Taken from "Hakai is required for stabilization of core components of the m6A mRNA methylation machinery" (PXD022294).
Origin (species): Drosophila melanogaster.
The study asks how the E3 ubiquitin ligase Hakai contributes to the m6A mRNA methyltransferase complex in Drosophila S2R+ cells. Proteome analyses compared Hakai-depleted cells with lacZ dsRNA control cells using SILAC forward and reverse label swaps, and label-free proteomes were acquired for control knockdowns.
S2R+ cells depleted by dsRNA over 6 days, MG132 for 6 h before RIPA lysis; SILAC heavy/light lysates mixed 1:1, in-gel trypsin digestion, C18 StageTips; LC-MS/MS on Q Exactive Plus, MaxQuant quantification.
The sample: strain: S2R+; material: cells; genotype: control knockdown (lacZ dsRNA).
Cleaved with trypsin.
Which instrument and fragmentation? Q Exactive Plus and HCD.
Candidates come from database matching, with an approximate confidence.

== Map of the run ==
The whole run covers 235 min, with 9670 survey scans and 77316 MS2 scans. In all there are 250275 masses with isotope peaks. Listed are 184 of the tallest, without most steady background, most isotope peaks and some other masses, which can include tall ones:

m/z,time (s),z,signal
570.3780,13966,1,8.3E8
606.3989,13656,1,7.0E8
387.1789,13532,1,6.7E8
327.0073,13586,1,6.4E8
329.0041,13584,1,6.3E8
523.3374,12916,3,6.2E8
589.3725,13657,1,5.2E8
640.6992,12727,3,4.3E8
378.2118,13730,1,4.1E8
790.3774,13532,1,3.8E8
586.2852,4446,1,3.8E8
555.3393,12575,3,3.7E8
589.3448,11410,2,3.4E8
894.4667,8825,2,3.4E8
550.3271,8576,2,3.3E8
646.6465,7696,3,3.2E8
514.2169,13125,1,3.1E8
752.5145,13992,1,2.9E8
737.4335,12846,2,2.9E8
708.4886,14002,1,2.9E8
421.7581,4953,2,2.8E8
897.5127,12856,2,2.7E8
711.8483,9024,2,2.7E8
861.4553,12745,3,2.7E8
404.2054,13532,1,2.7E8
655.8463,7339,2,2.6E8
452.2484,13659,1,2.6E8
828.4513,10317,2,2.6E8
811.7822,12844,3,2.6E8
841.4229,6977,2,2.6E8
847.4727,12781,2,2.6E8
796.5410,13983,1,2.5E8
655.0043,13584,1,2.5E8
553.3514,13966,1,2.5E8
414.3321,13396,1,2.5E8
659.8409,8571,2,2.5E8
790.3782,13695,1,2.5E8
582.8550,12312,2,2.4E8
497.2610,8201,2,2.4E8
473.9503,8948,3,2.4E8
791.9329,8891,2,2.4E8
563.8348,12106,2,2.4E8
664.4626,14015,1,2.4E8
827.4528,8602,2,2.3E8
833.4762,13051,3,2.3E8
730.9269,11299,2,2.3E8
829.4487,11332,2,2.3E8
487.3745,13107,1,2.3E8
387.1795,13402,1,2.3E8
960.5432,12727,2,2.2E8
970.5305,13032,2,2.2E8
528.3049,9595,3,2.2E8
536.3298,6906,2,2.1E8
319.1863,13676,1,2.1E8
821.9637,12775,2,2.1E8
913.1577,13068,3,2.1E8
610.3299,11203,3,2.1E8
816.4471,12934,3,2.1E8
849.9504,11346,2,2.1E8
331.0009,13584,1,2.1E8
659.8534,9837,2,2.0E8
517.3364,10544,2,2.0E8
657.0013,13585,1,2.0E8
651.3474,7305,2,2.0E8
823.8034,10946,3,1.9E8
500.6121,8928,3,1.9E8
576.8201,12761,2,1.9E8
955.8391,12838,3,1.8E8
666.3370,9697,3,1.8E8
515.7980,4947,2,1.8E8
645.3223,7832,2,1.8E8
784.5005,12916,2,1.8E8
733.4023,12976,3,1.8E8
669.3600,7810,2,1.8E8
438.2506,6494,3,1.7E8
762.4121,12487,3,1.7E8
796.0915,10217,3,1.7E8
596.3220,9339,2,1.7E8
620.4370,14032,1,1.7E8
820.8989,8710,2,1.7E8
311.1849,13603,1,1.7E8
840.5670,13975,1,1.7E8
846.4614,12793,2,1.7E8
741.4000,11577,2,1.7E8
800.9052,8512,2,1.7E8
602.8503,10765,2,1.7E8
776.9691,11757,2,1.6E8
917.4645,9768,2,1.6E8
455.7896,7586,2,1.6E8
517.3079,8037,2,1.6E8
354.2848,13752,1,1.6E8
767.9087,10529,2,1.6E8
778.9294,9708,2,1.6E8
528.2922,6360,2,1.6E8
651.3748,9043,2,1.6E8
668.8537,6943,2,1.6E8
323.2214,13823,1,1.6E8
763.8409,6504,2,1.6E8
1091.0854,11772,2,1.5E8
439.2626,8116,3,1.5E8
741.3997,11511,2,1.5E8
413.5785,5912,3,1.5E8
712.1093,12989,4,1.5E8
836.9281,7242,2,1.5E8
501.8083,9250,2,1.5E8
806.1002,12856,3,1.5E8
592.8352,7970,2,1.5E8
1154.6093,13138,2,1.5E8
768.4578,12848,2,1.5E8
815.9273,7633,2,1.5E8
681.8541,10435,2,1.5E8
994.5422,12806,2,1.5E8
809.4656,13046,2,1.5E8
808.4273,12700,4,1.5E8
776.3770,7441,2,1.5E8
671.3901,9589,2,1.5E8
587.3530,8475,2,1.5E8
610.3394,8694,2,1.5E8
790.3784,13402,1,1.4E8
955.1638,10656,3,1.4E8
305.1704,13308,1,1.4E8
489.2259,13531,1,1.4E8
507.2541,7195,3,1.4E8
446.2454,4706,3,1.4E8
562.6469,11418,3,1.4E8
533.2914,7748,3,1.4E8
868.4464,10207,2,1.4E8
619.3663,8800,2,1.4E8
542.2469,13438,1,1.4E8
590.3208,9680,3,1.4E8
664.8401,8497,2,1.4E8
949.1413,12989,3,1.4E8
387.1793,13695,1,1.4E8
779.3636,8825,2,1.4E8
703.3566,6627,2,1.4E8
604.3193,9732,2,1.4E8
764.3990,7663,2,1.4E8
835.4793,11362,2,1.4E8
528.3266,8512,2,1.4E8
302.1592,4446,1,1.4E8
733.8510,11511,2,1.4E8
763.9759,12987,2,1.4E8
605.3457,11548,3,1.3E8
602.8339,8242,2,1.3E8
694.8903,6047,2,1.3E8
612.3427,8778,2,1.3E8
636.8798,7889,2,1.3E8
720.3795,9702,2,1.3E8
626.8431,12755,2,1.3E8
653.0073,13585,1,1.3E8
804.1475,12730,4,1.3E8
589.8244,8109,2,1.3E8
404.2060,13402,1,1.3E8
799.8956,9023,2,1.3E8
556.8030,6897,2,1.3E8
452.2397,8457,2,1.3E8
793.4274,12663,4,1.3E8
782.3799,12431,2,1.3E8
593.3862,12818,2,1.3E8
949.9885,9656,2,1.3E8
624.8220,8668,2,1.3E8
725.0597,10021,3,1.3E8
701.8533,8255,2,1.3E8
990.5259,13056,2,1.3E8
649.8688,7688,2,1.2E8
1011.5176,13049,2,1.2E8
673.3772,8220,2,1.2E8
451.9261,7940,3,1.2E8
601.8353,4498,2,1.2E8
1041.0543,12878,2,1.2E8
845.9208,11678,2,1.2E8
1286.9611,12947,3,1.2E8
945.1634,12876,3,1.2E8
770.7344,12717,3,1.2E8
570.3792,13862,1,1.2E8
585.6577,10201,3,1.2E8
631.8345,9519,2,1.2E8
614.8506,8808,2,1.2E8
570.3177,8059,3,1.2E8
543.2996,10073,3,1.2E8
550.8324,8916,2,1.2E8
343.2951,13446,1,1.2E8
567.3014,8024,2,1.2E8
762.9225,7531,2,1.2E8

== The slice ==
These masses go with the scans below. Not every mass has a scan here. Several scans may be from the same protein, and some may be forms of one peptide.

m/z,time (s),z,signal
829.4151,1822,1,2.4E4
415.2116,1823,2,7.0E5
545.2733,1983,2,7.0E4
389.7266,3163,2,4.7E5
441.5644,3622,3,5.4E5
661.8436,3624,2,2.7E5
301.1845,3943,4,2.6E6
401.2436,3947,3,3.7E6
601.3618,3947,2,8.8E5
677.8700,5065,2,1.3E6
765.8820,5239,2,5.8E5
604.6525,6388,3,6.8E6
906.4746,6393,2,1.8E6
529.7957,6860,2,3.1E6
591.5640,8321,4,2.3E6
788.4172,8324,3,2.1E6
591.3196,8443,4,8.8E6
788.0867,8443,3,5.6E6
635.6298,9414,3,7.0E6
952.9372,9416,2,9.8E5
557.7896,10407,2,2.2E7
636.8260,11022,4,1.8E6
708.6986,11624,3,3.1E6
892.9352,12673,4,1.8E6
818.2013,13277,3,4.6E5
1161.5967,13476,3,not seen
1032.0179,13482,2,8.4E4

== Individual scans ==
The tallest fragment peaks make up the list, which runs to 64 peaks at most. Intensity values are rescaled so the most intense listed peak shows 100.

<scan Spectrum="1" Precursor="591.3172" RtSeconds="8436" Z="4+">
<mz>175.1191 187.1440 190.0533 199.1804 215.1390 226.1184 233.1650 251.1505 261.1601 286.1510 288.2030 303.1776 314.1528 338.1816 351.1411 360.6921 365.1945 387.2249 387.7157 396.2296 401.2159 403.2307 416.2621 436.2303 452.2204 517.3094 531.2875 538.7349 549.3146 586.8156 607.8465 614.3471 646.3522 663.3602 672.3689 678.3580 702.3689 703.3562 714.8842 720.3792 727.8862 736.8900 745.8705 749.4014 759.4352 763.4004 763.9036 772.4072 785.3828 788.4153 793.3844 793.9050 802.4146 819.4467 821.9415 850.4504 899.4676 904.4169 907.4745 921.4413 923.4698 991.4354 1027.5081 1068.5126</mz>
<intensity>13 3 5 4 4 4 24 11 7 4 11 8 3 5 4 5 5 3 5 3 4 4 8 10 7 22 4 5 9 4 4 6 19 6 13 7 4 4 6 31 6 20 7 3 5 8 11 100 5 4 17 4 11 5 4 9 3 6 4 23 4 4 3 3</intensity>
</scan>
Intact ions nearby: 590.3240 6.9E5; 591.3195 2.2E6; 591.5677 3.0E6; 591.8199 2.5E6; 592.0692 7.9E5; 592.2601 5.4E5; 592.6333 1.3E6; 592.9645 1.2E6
Peak assignments: 175.1191: y1 | 303.1776: y2 | 416.2621: y3 | 517.3094: y4 | 646.3522: y5 | 759.4352: y6 | 607.8465: y10 2+ | 672.3689: y11 2+ | 736.8900: y12 2+ | 772.4072: y13 2+ | 821.9415: y14 2+ | 850.4504: y15 2+ | 907.4745: y16 2+ | 251.1505: b2 | 365.1945: b3 | 436.2303: b4 | 549.3146: b5 | 663.3602: b6 | 720.3792: b7 | 360.6921: b7 2+ | 819.4467: b8 | 745.8705: b14 2+ | 802.4146: b15 2+ | 923.4698: b17 2+ | 286.1510: y2-NH3 | 727.8862: y12-H2O 2+ | 763.4004: y13-H2O 2+ | 702.3689: b7-H2O | 703.3562: b7-NH3 | 793.9050: b15-NH3 2+ | 586.8156: p-H2O 4+ | 187.1440: internal-TI-CO | 215.1390: internal-TI | 763.9036: y13-H2O 2+ 13C
Top candidate: IHNALNGVAEEREGLLETIQR
Confidence: 99%
Protein: Probable ubiquitin carboxyl-terminal hydrolase FAF (faf, P55824)

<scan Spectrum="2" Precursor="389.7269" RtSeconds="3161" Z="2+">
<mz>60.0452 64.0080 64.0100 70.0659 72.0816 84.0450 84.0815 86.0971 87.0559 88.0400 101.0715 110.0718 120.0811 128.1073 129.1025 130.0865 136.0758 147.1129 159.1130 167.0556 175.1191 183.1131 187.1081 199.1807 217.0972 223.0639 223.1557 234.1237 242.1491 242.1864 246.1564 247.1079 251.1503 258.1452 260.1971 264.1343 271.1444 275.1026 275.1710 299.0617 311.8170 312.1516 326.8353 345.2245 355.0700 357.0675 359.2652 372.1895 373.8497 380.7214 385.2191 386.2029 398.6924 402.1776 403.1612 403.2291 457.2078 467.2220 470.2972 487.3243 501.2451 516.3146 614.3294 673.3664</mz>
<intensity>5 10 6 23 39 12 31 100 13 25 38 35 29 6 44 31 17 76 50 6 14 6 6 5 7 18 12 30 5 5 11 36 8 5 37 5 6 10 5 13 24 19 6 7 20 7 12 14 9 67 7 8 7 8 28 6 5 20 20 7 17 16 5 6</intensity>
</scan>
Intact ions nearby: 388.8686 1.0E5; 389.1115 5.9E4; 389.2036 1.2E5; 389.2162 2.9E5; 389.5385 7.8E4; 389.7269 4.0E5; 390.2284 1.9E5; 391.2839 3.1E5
Peak assignments: 147.1129: y1 | 275.1710: y3 | 487.3243: y5 | 129.1025: y1-H2O | 130.0865: y1-NH3 | 258.1452: y3-NH3 | 470.2972: y5-NH3 | 275.1026: b2-NH3 | 614.3294: b6-H2O | 101.0715: a1 | 264.1343: a2 | 380.7214: p-H2O 2+ | 72.0816: imm. V | 84.0450: imm. Q-NH3 | 84.0815: imm. K-NH3 | 86.0971: imm. L/I | 136.0758: imm. Y
Top candidate: QYLVGAK
Confidence: 55%
Other possibilities: VSANFLK - 10%
The evidence is split between these peptides.
Protein: Aminopeptidase (superdeath, Q7KRW4), if the peptide is right

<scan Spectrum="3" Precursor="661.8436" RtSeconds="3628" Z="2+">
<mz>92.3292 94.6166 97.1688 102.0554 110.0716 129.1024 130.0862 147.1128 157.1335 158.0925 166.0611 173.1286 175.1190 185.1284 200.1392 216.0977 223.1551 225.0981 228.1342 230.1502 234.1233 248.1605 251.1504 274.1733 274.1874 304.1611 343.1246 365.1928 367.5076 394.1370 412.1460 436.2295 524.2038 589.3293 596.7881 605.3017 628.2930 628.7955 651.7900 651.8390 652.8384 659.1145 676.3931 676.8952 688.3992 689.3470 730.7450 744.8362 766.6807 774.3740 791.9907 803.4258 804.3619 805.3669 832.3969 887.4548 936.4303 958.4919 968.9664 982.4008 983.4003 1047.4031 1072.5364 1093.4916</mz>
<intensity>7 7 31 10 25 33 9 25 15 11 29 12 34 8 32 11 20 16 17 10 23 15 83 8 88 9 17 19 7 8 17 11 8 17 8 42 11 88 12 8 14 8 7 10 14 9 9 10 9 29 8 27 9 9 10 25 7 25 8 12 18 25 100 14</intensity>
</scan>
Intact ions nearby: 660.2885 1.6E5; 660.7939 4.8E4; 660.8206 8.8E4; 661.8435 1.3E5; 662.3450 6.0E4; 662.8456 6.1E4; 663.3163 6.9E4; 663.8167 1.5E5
Compared with scan 1, this peptide measures about 1039.57 Da lighter. The peaks in common include scan 1's b2, b3, b4 and y1.
Peak assignments: 175.1190: y1 | 304.1611: y2 | 774.3740: y7 | 887.4548: y8 | 958.4919: y9 | 1072.5364: y10 | 605.3017: y11 2+ | 251.1504: b2 | 365.1928: b3 | 436.2295: b4 | 158.0925: y1-NH3 | 596.7881: y11-NH3 2+ | 223.1551: a2 | 652.8384: p-H2O 2+ | 228.1342: internal-GVA | 102.0554: imm. E | 110.0716: imm. H
Top candidate: IHNALNGVAEER
Confidence: 99%
Protein: Probable ubiquitin carboxyl-terminal hydrolase FAF (faf, P55824)

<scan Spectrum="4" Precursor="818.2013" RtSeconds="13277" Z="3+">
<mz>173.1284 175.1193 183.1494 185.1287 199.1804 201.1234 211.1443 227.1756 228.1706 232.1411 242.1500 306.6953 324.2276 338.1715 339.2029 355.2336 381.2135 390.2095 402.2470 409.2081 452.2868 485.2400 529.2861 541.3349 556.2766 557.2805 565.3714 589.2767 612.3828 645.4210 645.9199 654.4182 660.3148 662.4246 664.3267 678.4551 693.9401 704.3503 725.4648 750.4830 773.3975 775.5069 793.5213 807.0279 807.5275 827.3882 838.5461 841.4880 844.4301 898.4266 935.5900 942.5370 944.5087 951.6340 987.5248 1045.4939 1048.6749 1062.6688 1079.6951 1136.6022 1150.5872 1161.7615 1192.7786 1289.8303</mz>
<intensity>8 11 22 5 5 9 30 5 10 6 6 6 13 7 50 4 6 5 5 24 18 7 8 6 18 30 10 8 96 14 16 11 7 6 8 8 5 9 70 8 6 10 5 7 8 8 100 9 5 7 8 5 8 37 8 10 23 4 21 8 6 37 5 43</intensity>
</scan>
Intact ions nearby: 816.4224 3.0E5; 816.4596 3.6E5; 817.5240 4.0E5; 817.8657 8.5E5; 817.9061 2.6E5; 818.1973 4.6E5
Peak assignments: -
Top candidate: no reliable match

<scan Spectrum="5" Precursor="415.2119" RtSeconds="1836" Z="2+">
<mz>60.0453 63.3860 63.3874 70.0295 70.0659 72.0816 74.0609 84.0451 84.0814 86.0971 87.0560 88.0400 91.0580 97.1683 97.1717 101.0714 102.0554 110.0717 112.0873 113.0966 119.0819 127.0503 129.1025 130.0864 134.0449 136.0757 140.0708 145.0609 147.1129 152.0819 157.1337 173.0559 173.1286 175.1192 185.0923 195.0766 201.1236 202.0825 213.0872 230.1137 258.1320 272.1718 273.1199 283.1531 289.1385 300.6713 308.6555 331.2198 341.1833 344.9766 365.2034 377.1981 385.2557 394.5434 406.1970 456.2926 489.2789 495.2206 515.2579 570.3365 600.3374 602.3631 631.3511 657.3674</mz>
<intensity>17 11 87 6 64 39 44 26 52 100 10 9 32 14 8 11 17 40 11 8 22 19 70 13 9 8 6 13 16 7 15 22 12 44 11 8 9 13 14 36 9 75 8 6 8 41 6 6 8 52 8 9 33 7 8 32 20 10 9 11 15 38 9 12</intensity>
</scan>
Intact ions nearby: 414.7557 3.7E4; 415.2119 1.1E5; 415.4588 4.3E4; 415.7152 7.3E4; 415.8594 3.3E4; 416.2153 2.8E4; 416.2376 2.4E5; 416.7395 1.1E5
Peak assignments: 175.1192: y1 | 272.1718: y2 | 385.2557: y3 | 456.2926: y4 | 570.3365: y5 | 657.3674: y6 | 173.0559: b2 | 145.0609: a2 | 273.1199: internal-SNA | 60.0453: imm. S | 70.0659: imm. P | 86.0971: imm. L/I | 87.0560: imm. N | 88.0400: imm. D | 112.0873: imm. R-NH3
Top candidate: GDSNAIPR
Confidence: 99%
Protein: Probable ubiquitin carboxyl-terminal hydrolase FAF (faf, P55824)

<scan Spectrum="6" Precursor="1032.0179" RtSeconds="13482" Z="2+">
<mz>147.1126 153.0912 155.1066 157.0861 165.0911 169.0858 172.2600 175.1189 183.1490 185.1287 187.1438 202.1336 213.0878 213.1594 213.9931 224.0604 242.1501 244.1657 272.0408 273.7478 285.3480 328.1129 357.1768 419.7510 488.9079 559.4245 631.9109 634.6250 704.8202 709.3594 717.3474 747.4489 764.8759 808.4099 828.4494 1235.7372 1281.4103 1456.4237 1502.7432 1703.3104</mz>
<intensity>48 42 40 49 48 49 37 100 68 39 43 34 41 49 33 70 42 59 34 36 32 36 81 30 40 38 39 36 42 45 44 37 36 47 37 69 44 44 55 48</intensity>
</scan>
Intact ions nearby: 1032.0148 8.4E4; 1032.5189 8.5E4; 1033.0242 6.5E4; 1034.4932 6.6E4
Peak assignments: -
Top candidate: none found

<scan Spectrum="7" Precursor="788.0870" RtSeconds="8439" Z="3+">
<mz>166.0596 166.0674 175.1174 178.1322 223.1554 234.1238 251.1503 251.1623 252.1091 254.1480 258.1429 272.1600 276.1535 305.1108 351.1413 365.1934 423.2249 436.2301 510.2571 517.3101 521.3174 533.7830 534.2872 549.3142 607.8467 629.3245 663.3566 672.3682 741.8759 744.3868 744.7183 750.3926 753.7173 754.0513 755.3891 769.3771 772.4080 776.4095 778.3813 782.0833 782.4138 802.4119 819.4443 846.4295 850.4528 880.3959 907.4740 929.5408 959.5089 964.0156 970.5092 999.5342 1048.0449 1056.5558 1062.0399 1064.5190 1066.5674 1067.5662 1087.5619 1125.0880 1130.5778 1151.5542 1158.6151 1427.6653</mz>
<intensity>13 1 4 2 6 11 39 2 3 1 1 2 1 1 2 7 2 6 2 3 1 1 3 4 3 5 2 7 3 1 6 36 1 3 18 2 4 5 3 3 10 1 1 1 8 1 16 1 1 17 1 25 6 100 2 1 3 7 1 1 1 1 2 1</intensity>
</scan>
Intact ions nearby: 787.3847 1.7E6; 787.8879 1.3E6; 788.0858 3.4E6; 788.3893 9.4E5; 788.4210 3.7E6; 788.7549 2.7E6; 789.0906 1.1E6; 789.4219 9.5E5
Same neutral mass as scan 1, in a different charge state and at about the same time. Shared peaks include scan 1's b15 2+, y1, y4, y10 2+, y11 2+, y13 2+, y15 2+ and y16 2+.
Peak assignments: 175.1174: y1 | 517.3101: y4 | 929.5408: y8 | 607.8467: y10 2+ | 672.3682: y11 2+ | 772.4080: y13 2+ | 850.4528: y15 2+ | 907.4740: y16 2+ | 964.0156: y17 2+ | 999.5342: y18 2+ | 1056.5558: y19 2+ | 1125.0880: y20 2+ | 750.3926: y20 3+ | 251.1503: b2 | 365.1934: b3 | 436.2301: b4 | 549.3142: b5 | 663.3566: b6 | 819.4443: b8 | 802.4119: b15 2+ | 629.3245: y5-NH3 | 1048.0449: y19-NH3 2+ | 223.1554: a2 | 521.3174: a5 | 782.0833: p-H2O 3+ | 782.4138: p-NH3 3+ | 252.1091: internal-HN
Top candidate: IHNALNGVAEEREGLLETIQR
Confidence: 99%
Protein: Probable ubiquitin carboxyl-terminal hydrolase FAF (faf, P55824)
Likely also present: SALFAQINQGADITK (2+), giving 272.1600: b3 | 846.4295: y8 | 959.5089: y9 | 1158.6151: y11

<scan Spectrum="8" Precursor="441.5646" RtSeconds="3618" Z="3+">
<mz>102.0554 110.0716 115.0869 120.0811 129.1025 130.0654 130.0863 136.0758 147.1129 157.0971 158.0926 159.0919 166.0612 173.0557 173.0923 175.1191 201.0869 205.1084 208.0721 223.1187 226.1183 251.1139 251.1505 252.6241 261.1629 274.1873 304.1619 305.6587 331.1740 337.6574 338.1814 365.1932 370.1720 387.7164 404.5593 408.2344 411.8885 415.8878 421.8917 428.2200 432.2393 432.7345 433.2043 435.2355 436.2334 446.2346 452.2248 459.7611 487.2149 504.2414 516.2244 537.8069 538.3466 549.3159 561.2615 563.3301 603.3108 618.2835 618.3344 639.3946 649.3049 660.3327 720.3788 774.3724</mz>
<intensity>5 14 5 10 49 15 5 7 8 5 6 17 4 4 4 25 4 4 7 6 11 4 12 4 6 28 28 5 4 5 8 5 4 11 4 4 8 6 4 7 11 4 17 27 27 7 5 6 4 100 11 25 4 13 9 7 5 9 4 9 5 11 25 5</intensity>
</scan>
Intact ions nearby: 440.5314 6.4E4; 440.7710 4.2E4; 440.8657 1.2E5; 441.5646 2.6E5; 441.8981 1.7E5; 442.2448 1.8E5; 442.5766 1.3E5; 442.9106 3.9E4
Same neutral mass as scan 3, in a different charge state and at about the same time. Shared peaks include scan 3's b2, b3, b4, y1, y2 and y7.
Peak assignments: 175.1191: y1 | 304.1619: y2 | 433.2043: y3 | 504.2414: y4 | 252.6241: y4 2+ | 603.3108: y5 | 660.3327: y6 | 774.3724: y7 | 251.1505: b2 | 365.1932: b3 | 436.2334: b4 | 549.3159: b5 | 720.3788: b7 | 158.0926: y1-NH3 | 487.2149: y4-NH3 | 408.2344: a4 | 129.1025: internal-GV-CO | 157.0971: internal-GV | 173.0923: internal-AE-CO | 201.0869: internal-AE | 102.0554: imm. E | 110.0716: imm. H
Top candidate: IHNALNGVAEER
Confidence: 99%
Protein: Probable ubiquitin carboxyl-terminal hydrolase FAF (faf, P55824)
Likely also present: M[+15.9949]RPDWGDGDVR (3+), giving 274.1873: y2 | 446.2346: y4 | 516.2244: b4 | 561.2615: y5 | 618.2835: y6

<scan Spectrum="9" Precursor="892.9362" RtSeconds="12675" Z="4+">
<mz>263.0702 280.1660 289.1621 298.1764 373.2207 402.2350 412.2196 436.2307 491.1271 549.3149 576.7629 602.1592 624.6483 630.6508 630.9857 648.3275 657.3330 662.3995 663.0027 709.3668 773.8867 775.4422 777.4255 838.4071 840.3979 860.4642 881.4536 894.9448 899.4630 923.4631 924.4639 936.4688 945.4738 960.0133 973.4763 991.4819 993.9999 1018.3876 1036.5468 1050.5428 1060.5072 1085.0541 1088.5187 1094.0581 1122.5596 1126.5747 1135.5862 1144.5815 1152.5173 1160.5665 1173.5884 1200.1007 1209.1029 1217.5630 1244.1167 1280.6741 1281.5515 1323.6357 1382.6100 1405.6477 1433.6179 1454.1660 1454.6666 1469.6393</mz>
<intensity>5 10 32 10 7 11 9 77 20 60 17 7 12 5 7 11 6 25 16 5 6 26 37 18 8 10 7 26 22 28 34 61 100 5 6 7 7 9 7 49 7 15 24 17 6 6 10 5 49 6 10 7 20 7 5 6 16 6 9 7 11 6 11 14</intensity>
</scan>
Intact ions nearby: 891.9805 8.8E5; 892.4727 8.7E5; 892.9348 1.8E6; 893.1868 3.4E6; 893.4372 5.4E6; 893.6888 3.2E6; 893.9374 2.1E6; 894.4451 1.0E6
Peak assignments: 289.1621: y2 | 436.2307: y3 | 549.3149: y4 | 662.3995: y5 | 777.4255: y6 | 924.4639: y7 | 1152.5173: y8 | 576.7629: y8 2+ | 1281.5515: y9 | 1382.6100: y10 | 1469.6393: y11 | 840.3979: y13 2+ | 298.1764: b3 | 412.2196: b4 | 899.4630: b8 | 1280.6741: b12 | 709.3668: b13 2+ | 773.8867: b14 2+ | 838.4071: b15 2+ | 894.9448: b16 2+ | 945.4738: b17 2+ | 630.6508: b17 3+ | 993.9999: b18 2+ | 663.0027: b18 3+ | 1050.5428: b19 2+ | 1094.0581: b20 2+ | 1144.5815: b21 2+ | 1209.1029: b22 2+ | 1454.1660: b25 2+ | 860.4642: y7-CH4SO | 1088.5187: y8-CH4SO | 1217.5630: y9-CH4SO | 1405.6477: y11-CH4SO | 280.1660: b3-H2O | 881.4536: b8-H2O | 936.4688: b17-H2O 2+ | 1085.0541: b20-H2O 2+ | 1135.5862: b21-H2O 2+ | 1200.1007: b22-H2O 2+ | 263.0702: internal-M[+15.9949]D | 373.2207: internal-PFK | 491.1271: internal-C[+125.0477]M[+15.9949]D | 630.9857: b17 3+ 13C | 1454.6666: b25 2+ 13C
Top candidate: PLSNPFKDPNVAHEELTPLSTEC[+125.0477]M[+15.9949]DLLFNR
Confidence: 99%
Protein: Probable ubiquitin carboxyl-terminal hydrolase FAF (faf, P55824)

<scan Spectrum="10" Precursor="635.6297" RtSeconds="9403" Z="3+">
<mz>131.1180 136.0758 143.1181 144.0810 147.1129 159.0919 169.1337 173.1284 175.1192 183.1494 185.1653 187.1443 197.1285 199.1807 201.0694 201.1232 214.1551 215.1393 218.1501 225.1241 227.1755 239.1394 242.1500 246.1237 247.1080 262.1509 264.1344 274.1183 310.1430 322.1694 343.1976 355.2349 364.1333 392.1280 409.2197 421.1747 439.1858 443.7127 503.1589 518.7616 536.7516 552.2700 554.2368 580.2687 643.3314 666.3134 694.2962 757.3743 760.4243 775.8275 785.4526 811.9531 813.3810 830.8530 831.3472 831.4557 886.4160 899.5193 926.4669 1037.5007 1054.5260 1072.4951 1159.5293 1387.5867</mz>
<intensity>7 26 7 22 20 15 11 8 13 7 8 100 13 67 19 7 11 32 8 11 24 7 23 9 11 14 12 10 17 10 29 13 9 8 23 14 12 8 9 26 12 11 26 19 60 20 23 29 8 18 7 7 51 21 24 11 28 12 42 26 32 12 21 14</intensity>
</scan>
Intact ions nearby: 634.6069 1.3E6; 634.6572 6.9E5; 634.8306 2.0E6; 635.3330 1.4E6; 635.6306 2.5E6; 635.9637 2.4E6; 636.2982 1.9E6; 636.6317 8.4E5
Peak assignments: 175.1192: y1 | 262.1509: y2 | 409.2197: y3 | 643.3314: y5 | 322.1694: y5 2+ | 757.3743: y6 | 886.4160: y7 | 443.7127: y7 2+ | 1072.4951: y8 | 536.7516: y8 2+ | 1159.5293: y9 | 580.2687: y9 2+ | 1387.5867: y10 | 694.2962: y10 2+ | 775.8275: y11 2+ | 227.1755: b2 | 355.2349: b3 | 830.8530: y12-H2O 2+ | 831.3472: y12-NH3 2+ | 199.1807: a2 | 136.0758: imm. Y | 159.0919: imm. W
Top candidate: LLQYC[+125.0477]SWENPHFSR
Confidence: 99%
Protein: Probable ubiquitin carboxyl-terminal hydrolase FAF (faf, P55824)

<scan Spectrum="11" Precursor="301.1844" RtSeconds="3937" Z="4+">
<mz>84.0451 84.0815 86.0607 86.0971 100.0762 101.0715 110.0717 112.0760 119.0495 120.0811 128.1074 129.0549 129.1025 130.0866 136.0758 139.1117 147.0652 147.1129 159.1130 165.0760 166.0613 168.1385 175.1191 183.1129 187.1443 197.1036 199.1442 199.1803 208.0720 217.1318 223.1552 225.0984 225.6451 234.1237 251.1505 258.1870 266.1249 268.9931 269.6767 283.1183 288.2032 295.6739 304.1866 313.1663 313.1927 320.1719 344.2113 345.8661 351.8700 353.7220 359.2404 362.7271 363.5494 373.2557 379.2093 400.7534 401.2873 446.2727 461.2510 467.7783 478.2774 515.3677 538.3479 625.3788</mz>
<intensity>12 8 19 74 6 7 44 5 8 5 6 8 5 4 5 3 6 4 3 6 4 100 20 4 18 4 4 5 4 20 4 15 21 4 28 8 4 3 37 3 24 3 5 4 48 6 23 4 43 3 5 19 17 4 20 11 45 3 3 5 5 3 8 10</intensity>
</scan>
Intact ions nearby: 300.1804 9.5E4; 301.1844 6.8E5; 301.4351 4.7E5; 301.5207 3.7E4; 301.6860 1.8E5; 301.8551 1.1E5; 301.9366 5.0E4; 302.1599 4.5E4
Peak assignments: 175.1191: y1 | 288.2032: y2 | 401.2873: y3 | 538.3479: y4 | 269.6767: y4 2+ | 625.3788: y5 | 313.1927: y5 2+ | 362.7271: y6 2+ | 363.5494: y9 3+ | 251.1505: b2 | 379.2093: b3 | 478.2774: b4 | 304.1866: y5-H2O 2+ | 353.7220: y6-H2O 2+ | 467.7783: y8-NH3 2+ | 461.2510: b4-NH3 | 223.1552: a2 | 197.1036: internal-SH-CO | 199.1442: internal-VV | 225.0984: internal-SH | 266.1249: internal-HQ | 84.0451: imm. Q-NH3 | 86.0971: imm. L/I | 101.0715: imm. Q | 110.0717: imm. H
Top candidate: LHQVVSHLIR
Confidence: 99%
Protein: Probable ubiquitin carboxyl-terminal hydrolase FAF (faf, P55824)

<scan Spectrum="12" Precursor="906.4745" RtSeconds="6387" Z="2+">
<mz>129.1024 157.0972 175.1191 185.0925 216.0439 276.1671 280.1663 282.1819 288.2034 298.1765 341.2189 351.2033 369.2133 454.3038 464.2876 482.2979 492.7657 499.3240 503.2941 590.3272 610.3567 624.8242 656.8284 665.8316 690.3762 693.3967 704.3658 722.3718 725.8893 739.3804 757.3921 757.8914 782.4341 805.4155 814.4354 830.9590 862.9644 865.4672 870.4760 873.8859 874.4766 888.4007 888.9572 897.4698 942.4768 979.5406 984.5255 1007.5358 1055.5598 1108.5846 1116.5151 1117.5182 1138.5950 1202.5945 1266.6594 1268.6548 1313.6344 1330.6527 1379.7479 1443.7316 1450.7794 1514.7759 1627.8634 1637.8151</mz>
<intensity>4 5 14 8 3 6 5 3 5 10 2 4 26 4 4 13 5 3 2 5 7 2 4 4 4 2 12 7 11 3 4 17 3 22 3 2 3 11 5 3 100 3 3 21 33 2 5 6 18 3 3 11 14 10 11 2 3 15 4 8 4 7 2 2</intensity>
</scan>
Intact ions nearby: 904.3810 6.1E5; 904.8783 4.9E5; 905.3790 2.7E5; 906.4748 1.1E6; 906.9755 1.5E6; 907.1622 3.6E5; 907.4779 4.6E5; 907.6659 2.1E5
Peak assignments: 175.1191: y1 | 276.1671: y2 | 503.2941: y4 | 590.3272: y5 | 704.3658: y6 | 805.4155: y7 | 942.4768: y8 | 1055.5598: y9 | 1202.5945: y10 | 1330.6527: y11 | 665.8316: y11 2+ | 1443.7316: y12 | 722.3718: y12 2+ | 1514.7759: y13 | 757.8914: y13 2+ | 1627.8634: y14 | 814.4354: y14 2+ | 862.9644: y15 2+ | 185.0925: b2 | 298.1765: b3 | 369.2133: b4 | 482.2979: b5 | 610.3567: b6 | 757.3921: b7 | 870.4760: b8 | 1007.5358: b9 | 1108.5846: b10 | 1138.5950: y10-CH4SO | 1266.6594: y11-CH4SO | 1313.6344: y11-NH3 | 656.8284: y11-H2O 2+ | 1379.7479: y12-CH4SO | 690.3762: y12-CH4SO 2+ | 1450.7794: y13-CH4SO | 725.8893: y13-CH4SO 2+ | 782.4341: y14-CH4SO 2+ | 830.9590: y15-CH4SO 2+ | 280.1663: b3-H2O | 351.2033: b4-H2O | 464.2876: b5-H2O | 693.3967: b7-CH4SO | 739.3804: b7-H2O | 157.0972: a2 | 341.2189: a4 | 454.3038: a5 | 979.5406: a9 | 874.4766: p-CH4SO 2+ | 897.4698: p-H2O 2+ | 282.1819: internal-PIA
Top candidate: SPIALQM[+15.9949]LHTNSNITR
Confidence: 99%
Protein: Probable ubiquitin carboxyl-terminal hydrolase FAF (faf, P55824)

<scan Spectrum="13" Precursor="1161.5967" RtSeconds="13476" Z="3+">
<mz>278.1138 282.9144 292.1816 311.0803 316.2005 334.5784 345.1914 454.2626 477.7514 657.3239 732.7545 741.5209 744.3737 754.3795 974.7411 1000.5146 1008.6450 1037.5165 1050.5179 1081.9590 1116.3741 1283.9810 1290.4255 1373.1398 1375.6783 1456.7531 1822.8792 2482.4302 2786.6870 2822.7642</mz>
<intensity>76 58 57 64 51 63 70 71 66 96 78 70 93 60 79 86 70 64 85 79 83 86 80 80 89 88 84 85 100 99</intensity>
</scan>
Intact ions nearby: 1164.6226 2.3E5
Peak assignments: -
Top candidate: not identified

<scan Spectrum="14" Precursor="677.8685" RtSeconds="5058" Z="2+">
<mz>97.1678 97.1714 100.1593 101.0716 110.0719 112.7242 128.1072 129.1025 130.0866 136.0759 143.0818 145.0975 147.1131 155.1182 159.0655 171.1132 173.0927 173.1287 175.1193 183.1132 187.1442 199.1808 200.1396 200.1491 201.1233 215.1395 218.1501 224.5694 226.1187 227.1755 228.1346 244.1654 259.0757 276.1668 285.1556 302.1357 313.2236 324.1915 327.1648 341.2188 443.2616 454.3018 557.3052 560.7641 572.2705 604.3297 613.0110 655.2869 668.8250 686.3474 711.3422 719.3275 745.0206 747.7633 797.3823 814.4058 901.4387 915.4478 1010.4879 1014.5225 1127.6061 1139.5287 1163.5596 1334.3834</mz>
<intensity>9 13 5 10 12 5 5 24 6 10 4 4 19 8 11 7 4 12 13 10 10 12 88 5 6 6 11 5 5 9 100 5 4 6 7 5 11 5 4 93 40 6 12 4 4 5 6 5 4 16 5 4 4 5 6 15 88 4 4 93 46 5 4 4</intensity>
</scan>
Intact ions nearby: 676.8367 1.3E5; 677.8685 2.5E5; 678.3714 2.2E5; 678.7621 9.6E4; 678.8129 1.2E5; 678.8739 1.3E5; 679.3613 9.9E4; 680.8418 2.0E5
Peak assignments: 147.1131: y1 | 218.1501: y2 | 443.2616: y4 | 557.3052: y5 | 686.3474: y6 | 814.4058: y7 | 901.4387: y8 | 1014.5225: y9 | 1127.6061: y10 | 228.1346: b2 | 341.2188: b3 | 454.3018: b4 | 129.1025: y1-H2O | 130.0866: y1-NH3 | 201.1233: y2-NH3 | 797.3823: y7-NH3 | 324.1915: b3-NH3 | 200.1396: a2 | 313.2236: a3 | 199.1808: internal-LI-CO | 226.1187: internal-PQ | 227.1755: internal-LI | 101.0716: imm. Q
Top candidate: NLIISQENPQAK
Confidence: 99%
Protein: Probable ubiquitin carboxyl-terminal hydrolase FAF (faf, P55824)

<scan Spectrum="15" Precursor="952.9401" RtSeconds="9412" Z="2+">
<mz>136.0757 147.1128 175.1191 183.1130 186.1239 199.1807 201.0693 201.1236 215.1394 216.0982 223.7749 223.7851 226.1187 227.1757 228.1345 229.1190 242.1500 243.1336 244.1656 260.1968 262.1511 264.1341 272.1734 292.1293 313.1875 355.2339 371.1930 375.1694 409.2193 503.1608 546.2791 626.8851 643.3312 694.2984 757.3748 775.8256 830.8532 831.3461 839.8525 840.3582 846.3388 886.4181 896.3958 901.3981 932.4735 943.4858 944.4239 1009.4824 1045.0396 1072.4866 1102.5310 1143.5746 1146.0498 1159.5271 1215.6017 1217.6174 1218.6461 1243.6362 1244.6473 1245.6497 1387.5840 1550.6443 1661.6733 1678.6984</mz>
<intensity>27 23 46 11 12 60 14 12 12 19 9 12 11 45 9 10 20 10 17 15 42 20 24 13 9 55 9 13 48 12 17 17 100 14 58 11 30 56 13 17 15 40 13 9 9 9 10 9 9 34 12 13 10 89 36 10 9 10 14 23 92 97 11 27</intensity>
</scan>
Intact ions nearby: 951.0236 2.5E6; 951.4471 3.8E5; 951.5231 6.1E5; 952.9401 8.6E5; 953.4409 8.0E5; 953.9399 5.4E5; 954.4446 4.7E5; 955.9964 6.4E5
Same neutral mass as scan 10, at another charge and at about the same time. Recurring here: scan 10's y5, y6, y7, y8, y9, y10, y10 2+ and y11 2+.
Peak assignments: 175.1191: y1 | 262.1511: y2 | 409.2193: y3 | 546.2791: y4 | 643.3312: y5 | 757.3748: y6 | 886.4181: y7 | 1072.4866: y8 | 1159.5271: y9 | 1387.5840: y10 | 694.2984: y10 2+ | 1550.6443: y11 | 775.8256: y11 2+ | 1678.6984: y12 | 839.8525: y12 2+ | 896.3958: y13 2+ | 227.1757: b2 | 355.2339: b3 | 1661.6733: y12-NH3 | 830.8532: y12-H2O 2+ | 831.3461: y12-NH3 2+ | 199.1807: a2 | 944.4239: p-NH3 2+ | 242.1500: internal-LQ | 264.1341: internal-QY-CO | 292.1293: internal-QY | 136.0757: imm. Y | 840.3582: y12 2+ 13C
Top candidate: LLQYC[+125.0477]SWENPHFSR
Confidence: 99%
Protein: Probable ubiquitin carboxyl-terminal hydrolase FAF (faf, P55824)

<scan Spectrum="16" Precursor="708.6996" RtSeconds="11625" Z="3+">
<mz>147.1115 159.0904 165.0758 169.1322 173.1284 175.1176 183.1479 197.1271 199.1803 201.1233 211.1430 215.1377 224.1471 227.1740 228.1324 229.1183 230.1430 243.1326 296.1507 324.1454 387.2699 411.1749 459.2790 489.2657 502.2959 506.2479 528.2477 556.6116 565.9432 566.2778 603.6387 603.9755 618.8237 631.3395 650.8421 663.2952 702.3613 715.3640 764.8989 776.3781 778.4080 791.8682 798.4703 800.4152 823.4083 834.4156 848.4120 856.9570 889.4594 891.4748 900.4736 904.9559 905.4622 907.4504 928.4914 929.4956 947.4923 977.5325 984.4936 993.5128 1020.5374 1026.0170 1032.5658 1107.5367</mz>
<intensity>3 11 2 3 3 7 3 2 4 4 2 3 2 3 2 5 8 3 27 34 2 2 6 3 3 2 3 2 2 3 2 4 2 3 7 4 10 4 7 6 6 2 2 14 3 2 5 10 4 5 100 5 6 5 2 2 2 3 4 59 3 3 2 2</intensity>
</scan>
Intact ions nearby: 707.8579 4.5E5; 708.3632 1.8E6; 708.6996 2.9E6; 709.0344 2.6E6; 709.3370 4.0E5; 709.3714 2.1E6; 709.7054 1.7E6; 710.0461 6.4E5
Peak assignments: 175.1176: y1 | 459.2790: y3 | 230.1430: y3 2+ | 650.8421: y10 2+ | 715.3640: y11 2+ | 764.8989: y12 2+ | 800.4152: y13 2+ | 856.9570: y14 2+ | 900.4736: y15 2+ | 993.5128: y16 2+ | 324.1454: b2 | 411.1749: b3 | 823.4083: b7 | 984.4936: y8-NH3 | 891.4748: y15-H2O 2+ | 506.2479: b4-H2O | 296.1507: a2 | 702.3613: p-H2O 3+ | 173.1284: internal-SI-CO | 201.1233: internal-SI | 215.1377: internal-EL-CO | 229.1183: internal-VE | 243.1326: internal-EL | 159.0904: imm. W
Top candidate: HWSIAVEWLQGELDRQR picked at isotope +1
Confidence: 99%
Protein: Probable ubiquitin carboxyl-terminal hydrolase FAF (faf, P55824)

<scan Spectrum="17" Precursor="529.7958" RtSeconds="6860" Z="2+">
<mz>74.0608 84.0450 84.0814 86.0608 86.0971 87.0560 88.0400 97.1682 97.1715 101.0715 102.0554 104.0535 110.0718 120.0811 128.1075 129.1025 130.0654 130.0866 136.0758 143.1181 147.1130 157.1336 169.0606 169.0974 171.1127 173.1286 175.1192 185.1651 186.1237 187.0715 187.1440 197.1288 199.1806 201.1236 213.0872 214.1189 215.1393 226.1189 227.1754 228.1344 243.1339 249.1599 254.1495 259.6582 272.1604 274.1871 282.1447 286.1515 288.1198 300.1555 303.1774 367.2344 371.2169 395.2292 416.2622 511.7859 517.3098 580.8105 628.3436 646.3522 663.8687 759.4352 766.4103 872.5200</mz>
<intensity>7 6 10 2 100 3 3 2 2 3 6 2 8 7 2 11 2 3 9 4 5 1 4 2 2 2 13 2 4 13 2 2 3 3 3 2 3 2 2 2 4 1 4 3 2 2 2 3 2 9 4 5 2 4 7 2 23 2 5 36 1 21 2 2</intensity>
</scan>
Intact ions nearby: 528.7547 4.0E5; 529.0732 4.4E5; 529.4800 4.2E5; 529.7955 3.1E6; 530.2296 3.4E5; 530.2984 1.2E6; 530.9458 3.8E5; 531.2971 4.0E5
Relative to scan 1, the neutral mass is about 1303.66 Da lighter. The peaks in common include scan 1's y1, y2, y3, y4, y5 and y6.
Peak assignments: 175.1192: y1 | 303.1774: y2 | 416.2622: y3 | 517.3098: y4 | 646.3522: y5 | 759.4352: y6 | 872.5200: y7 | 187.0715: b2 | 300.1555: b3 | 286.1515: y2-NH3 | 628.3436: y5-H2O | 371.2169: y6-H2O 2+ | 169.0606: b2-H2O | 282.1447: b3-H2O | 395.2292: b4-H2O | 102.0554: a1 | 272.1604: a3 | 143.1181: internal-GL-CO | 171.1127: internal-GL | 187.1440: internal-TI-CO | 197.1288: internal-TI-H2O | 199.1806: internal-LL-CO | 215.1393: internal-TI | 227.1754: internal-LL | 243.1339: internal-LE | 74.0608: imm. T | 84.0450: imm. E-H2O | 86.0971: imm. L/I | 101.0715: imm. Q
Top candidate: EGLLETIQR
Confidence: 99%
Protein: Probable ubiquitin carboxyl-terminal hydrolase FAF (faf, P55824)

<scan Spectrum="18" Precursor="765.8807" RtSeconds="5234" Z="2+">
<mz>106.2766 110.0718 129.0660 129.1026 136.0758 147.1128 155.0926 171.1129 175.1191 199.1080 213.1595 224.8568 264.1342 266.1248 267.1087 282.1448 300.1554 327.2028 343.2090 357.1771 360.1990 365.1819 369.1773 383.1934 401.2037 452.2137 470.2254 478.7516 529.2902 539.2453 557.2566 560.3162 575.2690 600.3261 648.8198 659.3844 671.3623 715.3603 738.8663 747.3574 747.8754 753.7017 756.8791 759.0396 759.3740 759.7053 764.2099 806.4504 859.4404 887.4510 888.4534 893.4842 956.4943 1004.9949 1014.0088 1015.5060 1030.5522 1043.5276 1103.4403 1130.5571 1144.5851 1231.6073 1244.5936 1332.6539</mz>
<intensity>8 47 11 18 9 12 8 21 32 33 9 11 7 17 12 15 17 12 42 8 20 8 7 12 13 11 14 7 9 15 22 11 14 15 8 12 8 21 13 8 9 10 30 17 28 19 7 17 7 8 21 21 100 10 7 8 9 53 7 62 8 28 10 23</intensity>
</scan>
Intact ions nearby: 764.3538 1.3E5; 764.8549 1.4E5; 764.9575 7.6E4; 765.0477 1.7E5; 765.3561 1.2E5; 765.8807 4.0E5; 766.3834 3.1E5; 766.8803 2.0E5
Peak assignments: 175.1191: y1 | 343.2090: y3 | 529.2902: y4 | 600.3261: y5 | 671.3623: y6 | 859.4404: y8 | 956.4943: y9 | 478.7516: y9 2+ | 1043.5276: y10 | 1130.5571: y11 | 1231.6073: y12 | 1332.6539: y13 | 715.3603: y14 2+ | 199.1080: b2 | 300.1554: b3 | 401.2037: b4 | 575.2690: b6 | 282.1448: b3-H2O | 383.1934: b4-H2O | 470.2254: b5-H2O | 557.2566: b6-H2O | 171.1129: a2 | 756.8791: p-H2O 2+ | 357.1771: internal-PSTA
Top candidate: TPTTSSPSTAAWPAR
Confidence: 99%
Protein: Probable ubiquitin carboxyl-terminal hydrolase FAF (faf, P55824)

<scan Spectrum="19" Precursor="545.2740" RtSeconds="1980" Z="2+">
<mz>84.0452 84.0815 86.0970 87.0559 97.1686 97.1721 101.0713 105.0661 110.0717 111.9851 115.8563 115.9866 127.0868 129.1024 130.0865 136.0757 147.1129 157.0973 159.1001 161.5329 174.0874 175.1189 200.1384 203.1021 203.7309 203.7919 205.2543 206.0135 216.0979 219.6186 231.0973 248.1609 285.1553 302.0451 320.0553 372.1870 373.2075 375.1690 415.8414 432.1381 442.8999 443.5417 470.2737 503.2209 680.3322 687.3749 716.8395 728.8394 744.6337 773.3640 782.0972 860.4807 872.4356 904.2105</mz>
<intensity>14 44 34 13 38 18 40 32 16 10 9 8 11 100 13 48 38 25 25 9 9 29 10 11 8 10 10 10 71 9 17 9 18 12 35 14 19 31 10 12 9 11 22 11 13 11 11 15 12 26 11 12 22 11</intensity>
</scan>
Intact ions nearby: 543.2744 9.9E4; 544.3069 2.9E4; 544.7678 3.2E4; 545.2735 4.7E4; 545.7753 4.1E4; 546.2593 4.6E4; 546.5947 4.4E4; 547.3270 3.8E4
Peak assignments: -
Top candidate: no reliable match

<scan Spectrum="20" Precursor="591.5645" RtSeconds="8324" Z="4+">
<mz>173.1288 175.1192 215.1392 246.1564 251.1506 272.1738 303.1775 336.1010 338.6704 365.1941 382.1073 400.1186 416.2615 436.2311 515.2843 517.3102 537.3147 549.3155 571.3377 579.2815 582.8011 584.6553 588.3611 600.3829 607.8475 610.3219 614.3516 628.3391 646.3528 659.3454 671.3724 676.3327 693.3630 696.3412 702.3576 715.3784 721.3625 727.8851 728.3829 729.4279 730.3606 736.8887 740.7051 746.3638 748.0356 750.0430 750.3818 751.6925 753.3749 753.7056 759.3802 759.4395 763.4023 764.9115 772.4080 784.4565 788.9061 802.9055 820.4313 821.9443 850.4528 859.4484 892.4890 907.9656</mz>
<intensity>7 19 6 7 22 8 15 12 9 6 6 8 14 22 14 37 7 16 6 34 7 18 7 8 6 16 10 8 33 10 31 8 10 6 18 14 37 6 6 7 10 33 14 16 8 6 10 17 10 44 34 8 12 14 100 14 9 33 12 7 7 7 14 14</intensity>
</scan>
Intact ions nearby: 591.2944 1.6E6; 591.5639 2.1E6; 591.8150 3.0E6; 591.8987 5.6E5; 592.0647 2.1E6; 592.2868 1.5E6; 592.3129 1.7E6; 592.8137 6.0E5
Relative to scan 1, this peptide measures about 0.99 Da heavier. Shared peaks include scan 1's y4, y5, y6, y10 2+, y12 2+, y13 2+, y14 2+ and y15 2+. Shifted by that mass, divided by the ion's charge: that scan's b7 to 721.3625, b8 to 820.4313, b14 2+ to 746.3638, b15 2+ to 802.9055, y16 2+ to 907.9656.
Peak assignments: 175.1192: y1 | 303.1775: y2 | 416.2615: y3 | 517.3102: y4 | 646.3528: y5 | 759.4395: y6 | 607.8475: y10 2+ | 736.8887: y12 2+ | 772.4080: y13 2+ | 821.9443: y14 2+ | 850.4528: y15 2+ | 907.9656: y16 2+ | 251.1506: b2 | 365.1941: b3 | 436.2311: b4 | 549.3155: b5 | 721.3625: b7 | 820.4313: b8 | 746.3638: b14 2+ | 802.9055: b15 2+ | 859.4484: b16 2+ | 628.3391: y5-H2O | 727.8851: y12-H2O 2+ | 728.3829: y12-NH3 2+ | 763.4023: y13-H2O 2+ | 215.1392: internal-TI
Top candidate: IHNALN[+0.9840]GVAEEREGLLETIQR
Confidence: 99%
Protein: Probable ubiquitin carboxyl-terminal hydrolase FAF (faf, P55824)

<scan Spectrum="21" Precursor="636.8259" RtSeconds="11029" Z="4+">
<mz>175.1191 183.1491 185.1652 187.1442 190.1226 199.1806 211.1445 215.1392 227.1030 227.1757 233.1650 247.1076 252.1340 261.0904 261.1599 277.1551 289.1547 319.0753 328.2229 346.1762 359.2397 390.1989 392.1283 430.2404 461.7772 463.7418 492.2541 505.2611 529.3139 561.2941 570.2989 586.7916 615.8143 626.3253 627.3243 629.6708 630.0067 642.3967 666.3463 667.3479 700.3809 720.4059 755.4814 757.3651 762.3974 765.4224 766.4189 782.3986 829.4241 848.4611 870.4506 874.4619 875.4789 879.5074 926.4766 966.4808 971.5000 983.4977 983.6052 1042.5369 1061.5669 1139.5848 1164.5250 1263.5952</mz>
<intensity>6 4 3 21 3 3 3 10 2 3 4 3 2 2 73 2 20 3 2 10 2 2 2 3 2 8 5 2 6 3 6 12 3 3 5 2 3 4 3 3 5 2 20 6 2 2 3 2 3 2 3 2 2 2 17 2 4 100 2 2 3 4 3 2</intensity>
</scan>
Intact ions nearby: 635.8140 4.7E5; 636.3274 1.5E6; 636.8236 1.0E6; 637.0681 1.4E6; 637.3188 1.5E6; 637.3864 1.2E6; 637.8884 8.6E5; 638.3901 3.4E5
Peak assignments: -
Top candidate: no reliable match

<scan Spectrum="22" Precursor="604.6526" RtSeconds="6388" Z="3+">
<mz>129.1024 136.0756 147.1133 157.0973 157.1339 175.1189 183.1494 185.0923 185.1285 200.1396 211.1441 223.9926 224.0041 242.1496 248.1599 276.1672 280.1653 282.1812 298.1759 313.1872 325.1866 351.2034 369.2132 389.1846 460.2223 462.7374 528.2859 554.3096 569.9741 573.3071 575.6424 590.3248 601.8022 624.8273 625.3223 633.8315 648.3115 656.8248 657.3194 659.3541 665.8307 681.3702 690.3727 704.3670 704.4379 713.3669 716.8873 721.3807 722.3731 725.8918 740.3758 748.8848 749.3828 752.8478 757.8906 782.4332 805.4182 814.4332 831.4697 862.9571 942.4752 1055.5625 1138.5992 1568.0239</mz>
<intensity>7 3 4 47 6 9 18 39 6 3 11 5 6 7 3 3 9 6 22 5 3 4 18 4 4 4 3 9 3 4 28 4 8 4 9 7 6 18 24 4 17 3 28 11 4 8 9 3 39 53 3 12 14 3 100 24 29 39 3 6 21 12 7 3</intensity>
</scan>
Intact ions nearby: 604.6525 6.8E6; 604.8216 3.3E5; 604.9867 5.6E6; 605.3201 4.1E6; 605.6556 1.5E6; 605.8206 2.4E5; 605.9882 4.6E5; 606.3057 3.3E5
The same neutral mass as scan 12, in a different charge state and at about the same time. The peaks in common include scan 12's y7, y8, y9, y11 2+, y12 2+, y13 2+, y14 2+ and y15 2+.
Peak assignments: 175.1189: y1 | 276.1672: y2 | 590.3248: y5 | 704.3670: y6 | 805.4182: y7 | 942.4752: y8 | 1055.5625: y9 | 528.2859: y9 2+ | 601.8022: y10 2+ | 665.8307: y11 2+ | 722.3731: y12 2+ | 757.8906: y13 2+ | 814.4332: y14 2+ | 862.9571: y15 2+ | 575.6424: y15 3+ | 185.0923: b2 | 298.1759: b3 | 369.2132: b4 | 462.7374: y8-H2O 2+ | 1138.5992: y10-CH4SO | 633.8315: y11-CH4SO 2+ | 656.8248: y11-H2O 2+ | 657.3194: y11-NH3 2+ | 690.3727: y12-CH4SO 2+ | 713.3669: y12-H2O 2+ | 725.8918: y13-CH4SO 2+ | 748.8848: y13-H2O 2+ | 749.3828: y13-NH3 2+ | 782.4332: y14-CH4SO 2+ | 280.1653: b3-H2O | 351.2034: b4-H2O | 157.0973: a2 | 157.1339: internal-IA-CO | 183.1494: internal-PI-CO | 185.1285: internal-IA | 211.1441: internal-PI | 242.1496: internal-LQ | 282.1812: internal-PIA | 313.1872: internal-ALQ | 389.1846: internal-LQM[+15.9949] | 460.2223: internal-ALQM[+15.9949]
Top candidate: SPIALQM[+15.9949]LHTNSNITR
Confidence: 99%
Protein: Probable ubiquitin carboxyl-terminal hydrolase FAF (faf, P55824)

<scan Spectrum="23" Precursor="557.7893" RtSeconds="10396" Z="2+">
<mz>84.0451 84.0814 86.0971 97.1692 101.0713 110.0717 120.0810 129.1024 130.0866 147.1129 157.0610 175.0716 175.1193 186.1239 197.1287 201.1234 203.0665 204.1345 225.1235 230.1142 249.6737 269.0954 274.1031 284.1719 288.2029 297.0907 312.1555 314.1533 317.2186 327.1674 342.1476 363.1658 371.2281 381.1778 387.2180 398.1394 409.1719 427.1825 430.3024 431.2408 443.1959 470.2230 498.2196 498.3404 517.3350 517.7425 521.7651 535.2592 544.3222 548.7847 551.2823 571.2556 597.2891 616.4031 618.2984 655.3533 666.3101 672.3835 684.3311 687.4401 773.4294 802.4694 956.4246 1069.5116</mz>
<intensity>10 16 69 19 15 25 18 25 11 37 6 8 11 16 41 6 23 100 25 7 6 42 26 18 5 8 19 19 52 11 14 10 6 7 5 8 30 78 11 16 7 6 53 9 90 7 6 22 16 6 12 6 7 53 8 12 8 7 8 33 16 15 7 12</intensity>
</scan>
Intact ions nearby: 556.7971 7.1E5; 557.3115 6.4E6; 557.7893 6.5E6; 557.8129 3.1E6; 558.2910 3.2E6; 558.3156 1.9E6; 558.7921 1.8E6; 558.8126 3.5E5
Peak assignments: 147.1129: y1 | 284.1719: y2 | 431.2408: y3 | 544.3222: y4 | 672.3835: y5 | 773.4294: y6 | 387.2180: y6 2+ | 342.1476: b2 | 443.1959: b3 | 571.2556: b4 | 684.3311: b5 | 129.1024: y1-H2O | 130.0866: y1-NH3 | 655.3533: y5-NH3 | 314.1533: a2 | 548.7847: p-H2O 2+ | 84.0451: imm. Q-NH3 | 84.0814: imm. K-NH3 | 86.0971: imm. L/I | 101.0713: imm. Q | 110.0717: imm. H | 120.0810: imm. F
Top candidate: C[+125.0477]LTQLFHK
Confidence: 99%
Protein: Probable ubiquitin carboxyl-terminal hydrolase FAF (faf, P55824)

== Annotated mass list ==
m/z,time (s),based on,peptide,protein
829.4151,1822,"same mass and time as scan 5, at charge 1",GDSNAIPR,faf
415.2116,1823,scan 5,GDSNAIPR,faf
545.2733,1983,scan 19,unlabelled,-
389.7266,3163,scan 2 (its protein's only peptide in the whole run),QYLVGAK (uncertain),"superdeath, if the peptide is right (rests on one peptide)"
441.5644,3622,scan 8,IHNALNGVAEER,faf
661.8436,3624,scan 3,IHNALNGVAEER,faf
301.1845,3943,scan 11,LHQVVSHLIR,faf
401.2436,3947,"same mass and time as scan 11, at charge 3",LHQVVSHLIR,faf
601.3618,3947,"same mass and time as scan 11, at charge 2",LHQVVSHLIR,faf
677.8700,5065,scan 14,NLIISQENPQAK,faf
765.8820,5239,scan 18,TPTTSSPSTAAWPAR,faf
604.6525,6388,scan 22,SPIALQM[+15.9949]LHTNSNITR,faf
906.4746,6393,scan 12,SPIALQM[+15.9949]LHTNSNITR,faf
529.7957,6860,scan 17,EGLLETIQR,faf
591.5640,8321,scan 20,IHNALN[+0.9840]GVAEEREGLLETIQR,faf
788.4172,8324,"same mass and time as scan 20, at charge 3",IHNALN[+0.9840]GVAEEREGLLETIQR,faf
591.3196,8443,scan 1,IHNALNGVAEEREGLLETIQR,faf
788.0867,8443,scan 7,IHNALNGVAEEREGLLETIQR,faf
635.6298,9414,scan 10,LLQYC[+125.0477]SWENPHFSR,faf
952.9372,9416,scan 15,LLQYC[+125.0477]SWENPHFSR,faf
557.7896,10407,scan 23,C[+125.0477]LTQLFHK,faf
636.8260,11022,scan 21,unlabelled,-
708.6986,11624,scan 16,HWSIAVEWLQGELDRQR picked at isotope +1,faf
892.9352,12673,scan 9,PLSNPFKDPNVAHEELTPLSTEC[+125.0477]M[+15.9949]DLLFNR,faf
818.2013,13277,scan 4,unlabelled,-
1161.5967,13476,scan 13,unlabelled,-
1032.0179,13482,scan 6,unlabelled,-

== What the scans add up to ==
- Scans 1, 3, 5, 7, 8, 9, 10, 11, 12, 14, 15, 16, 17, 18, 20, 22 and 23: 12 peptides of Probable ubiquitin carboxyl-terminal hydrolase FAF (faf, P55824). These scans cover residues 2318-2327, 2344-2373, 2393-2406, 2446-2466, 2481-2521, 2614-2636 and 2763-2774 of its 2778 residues.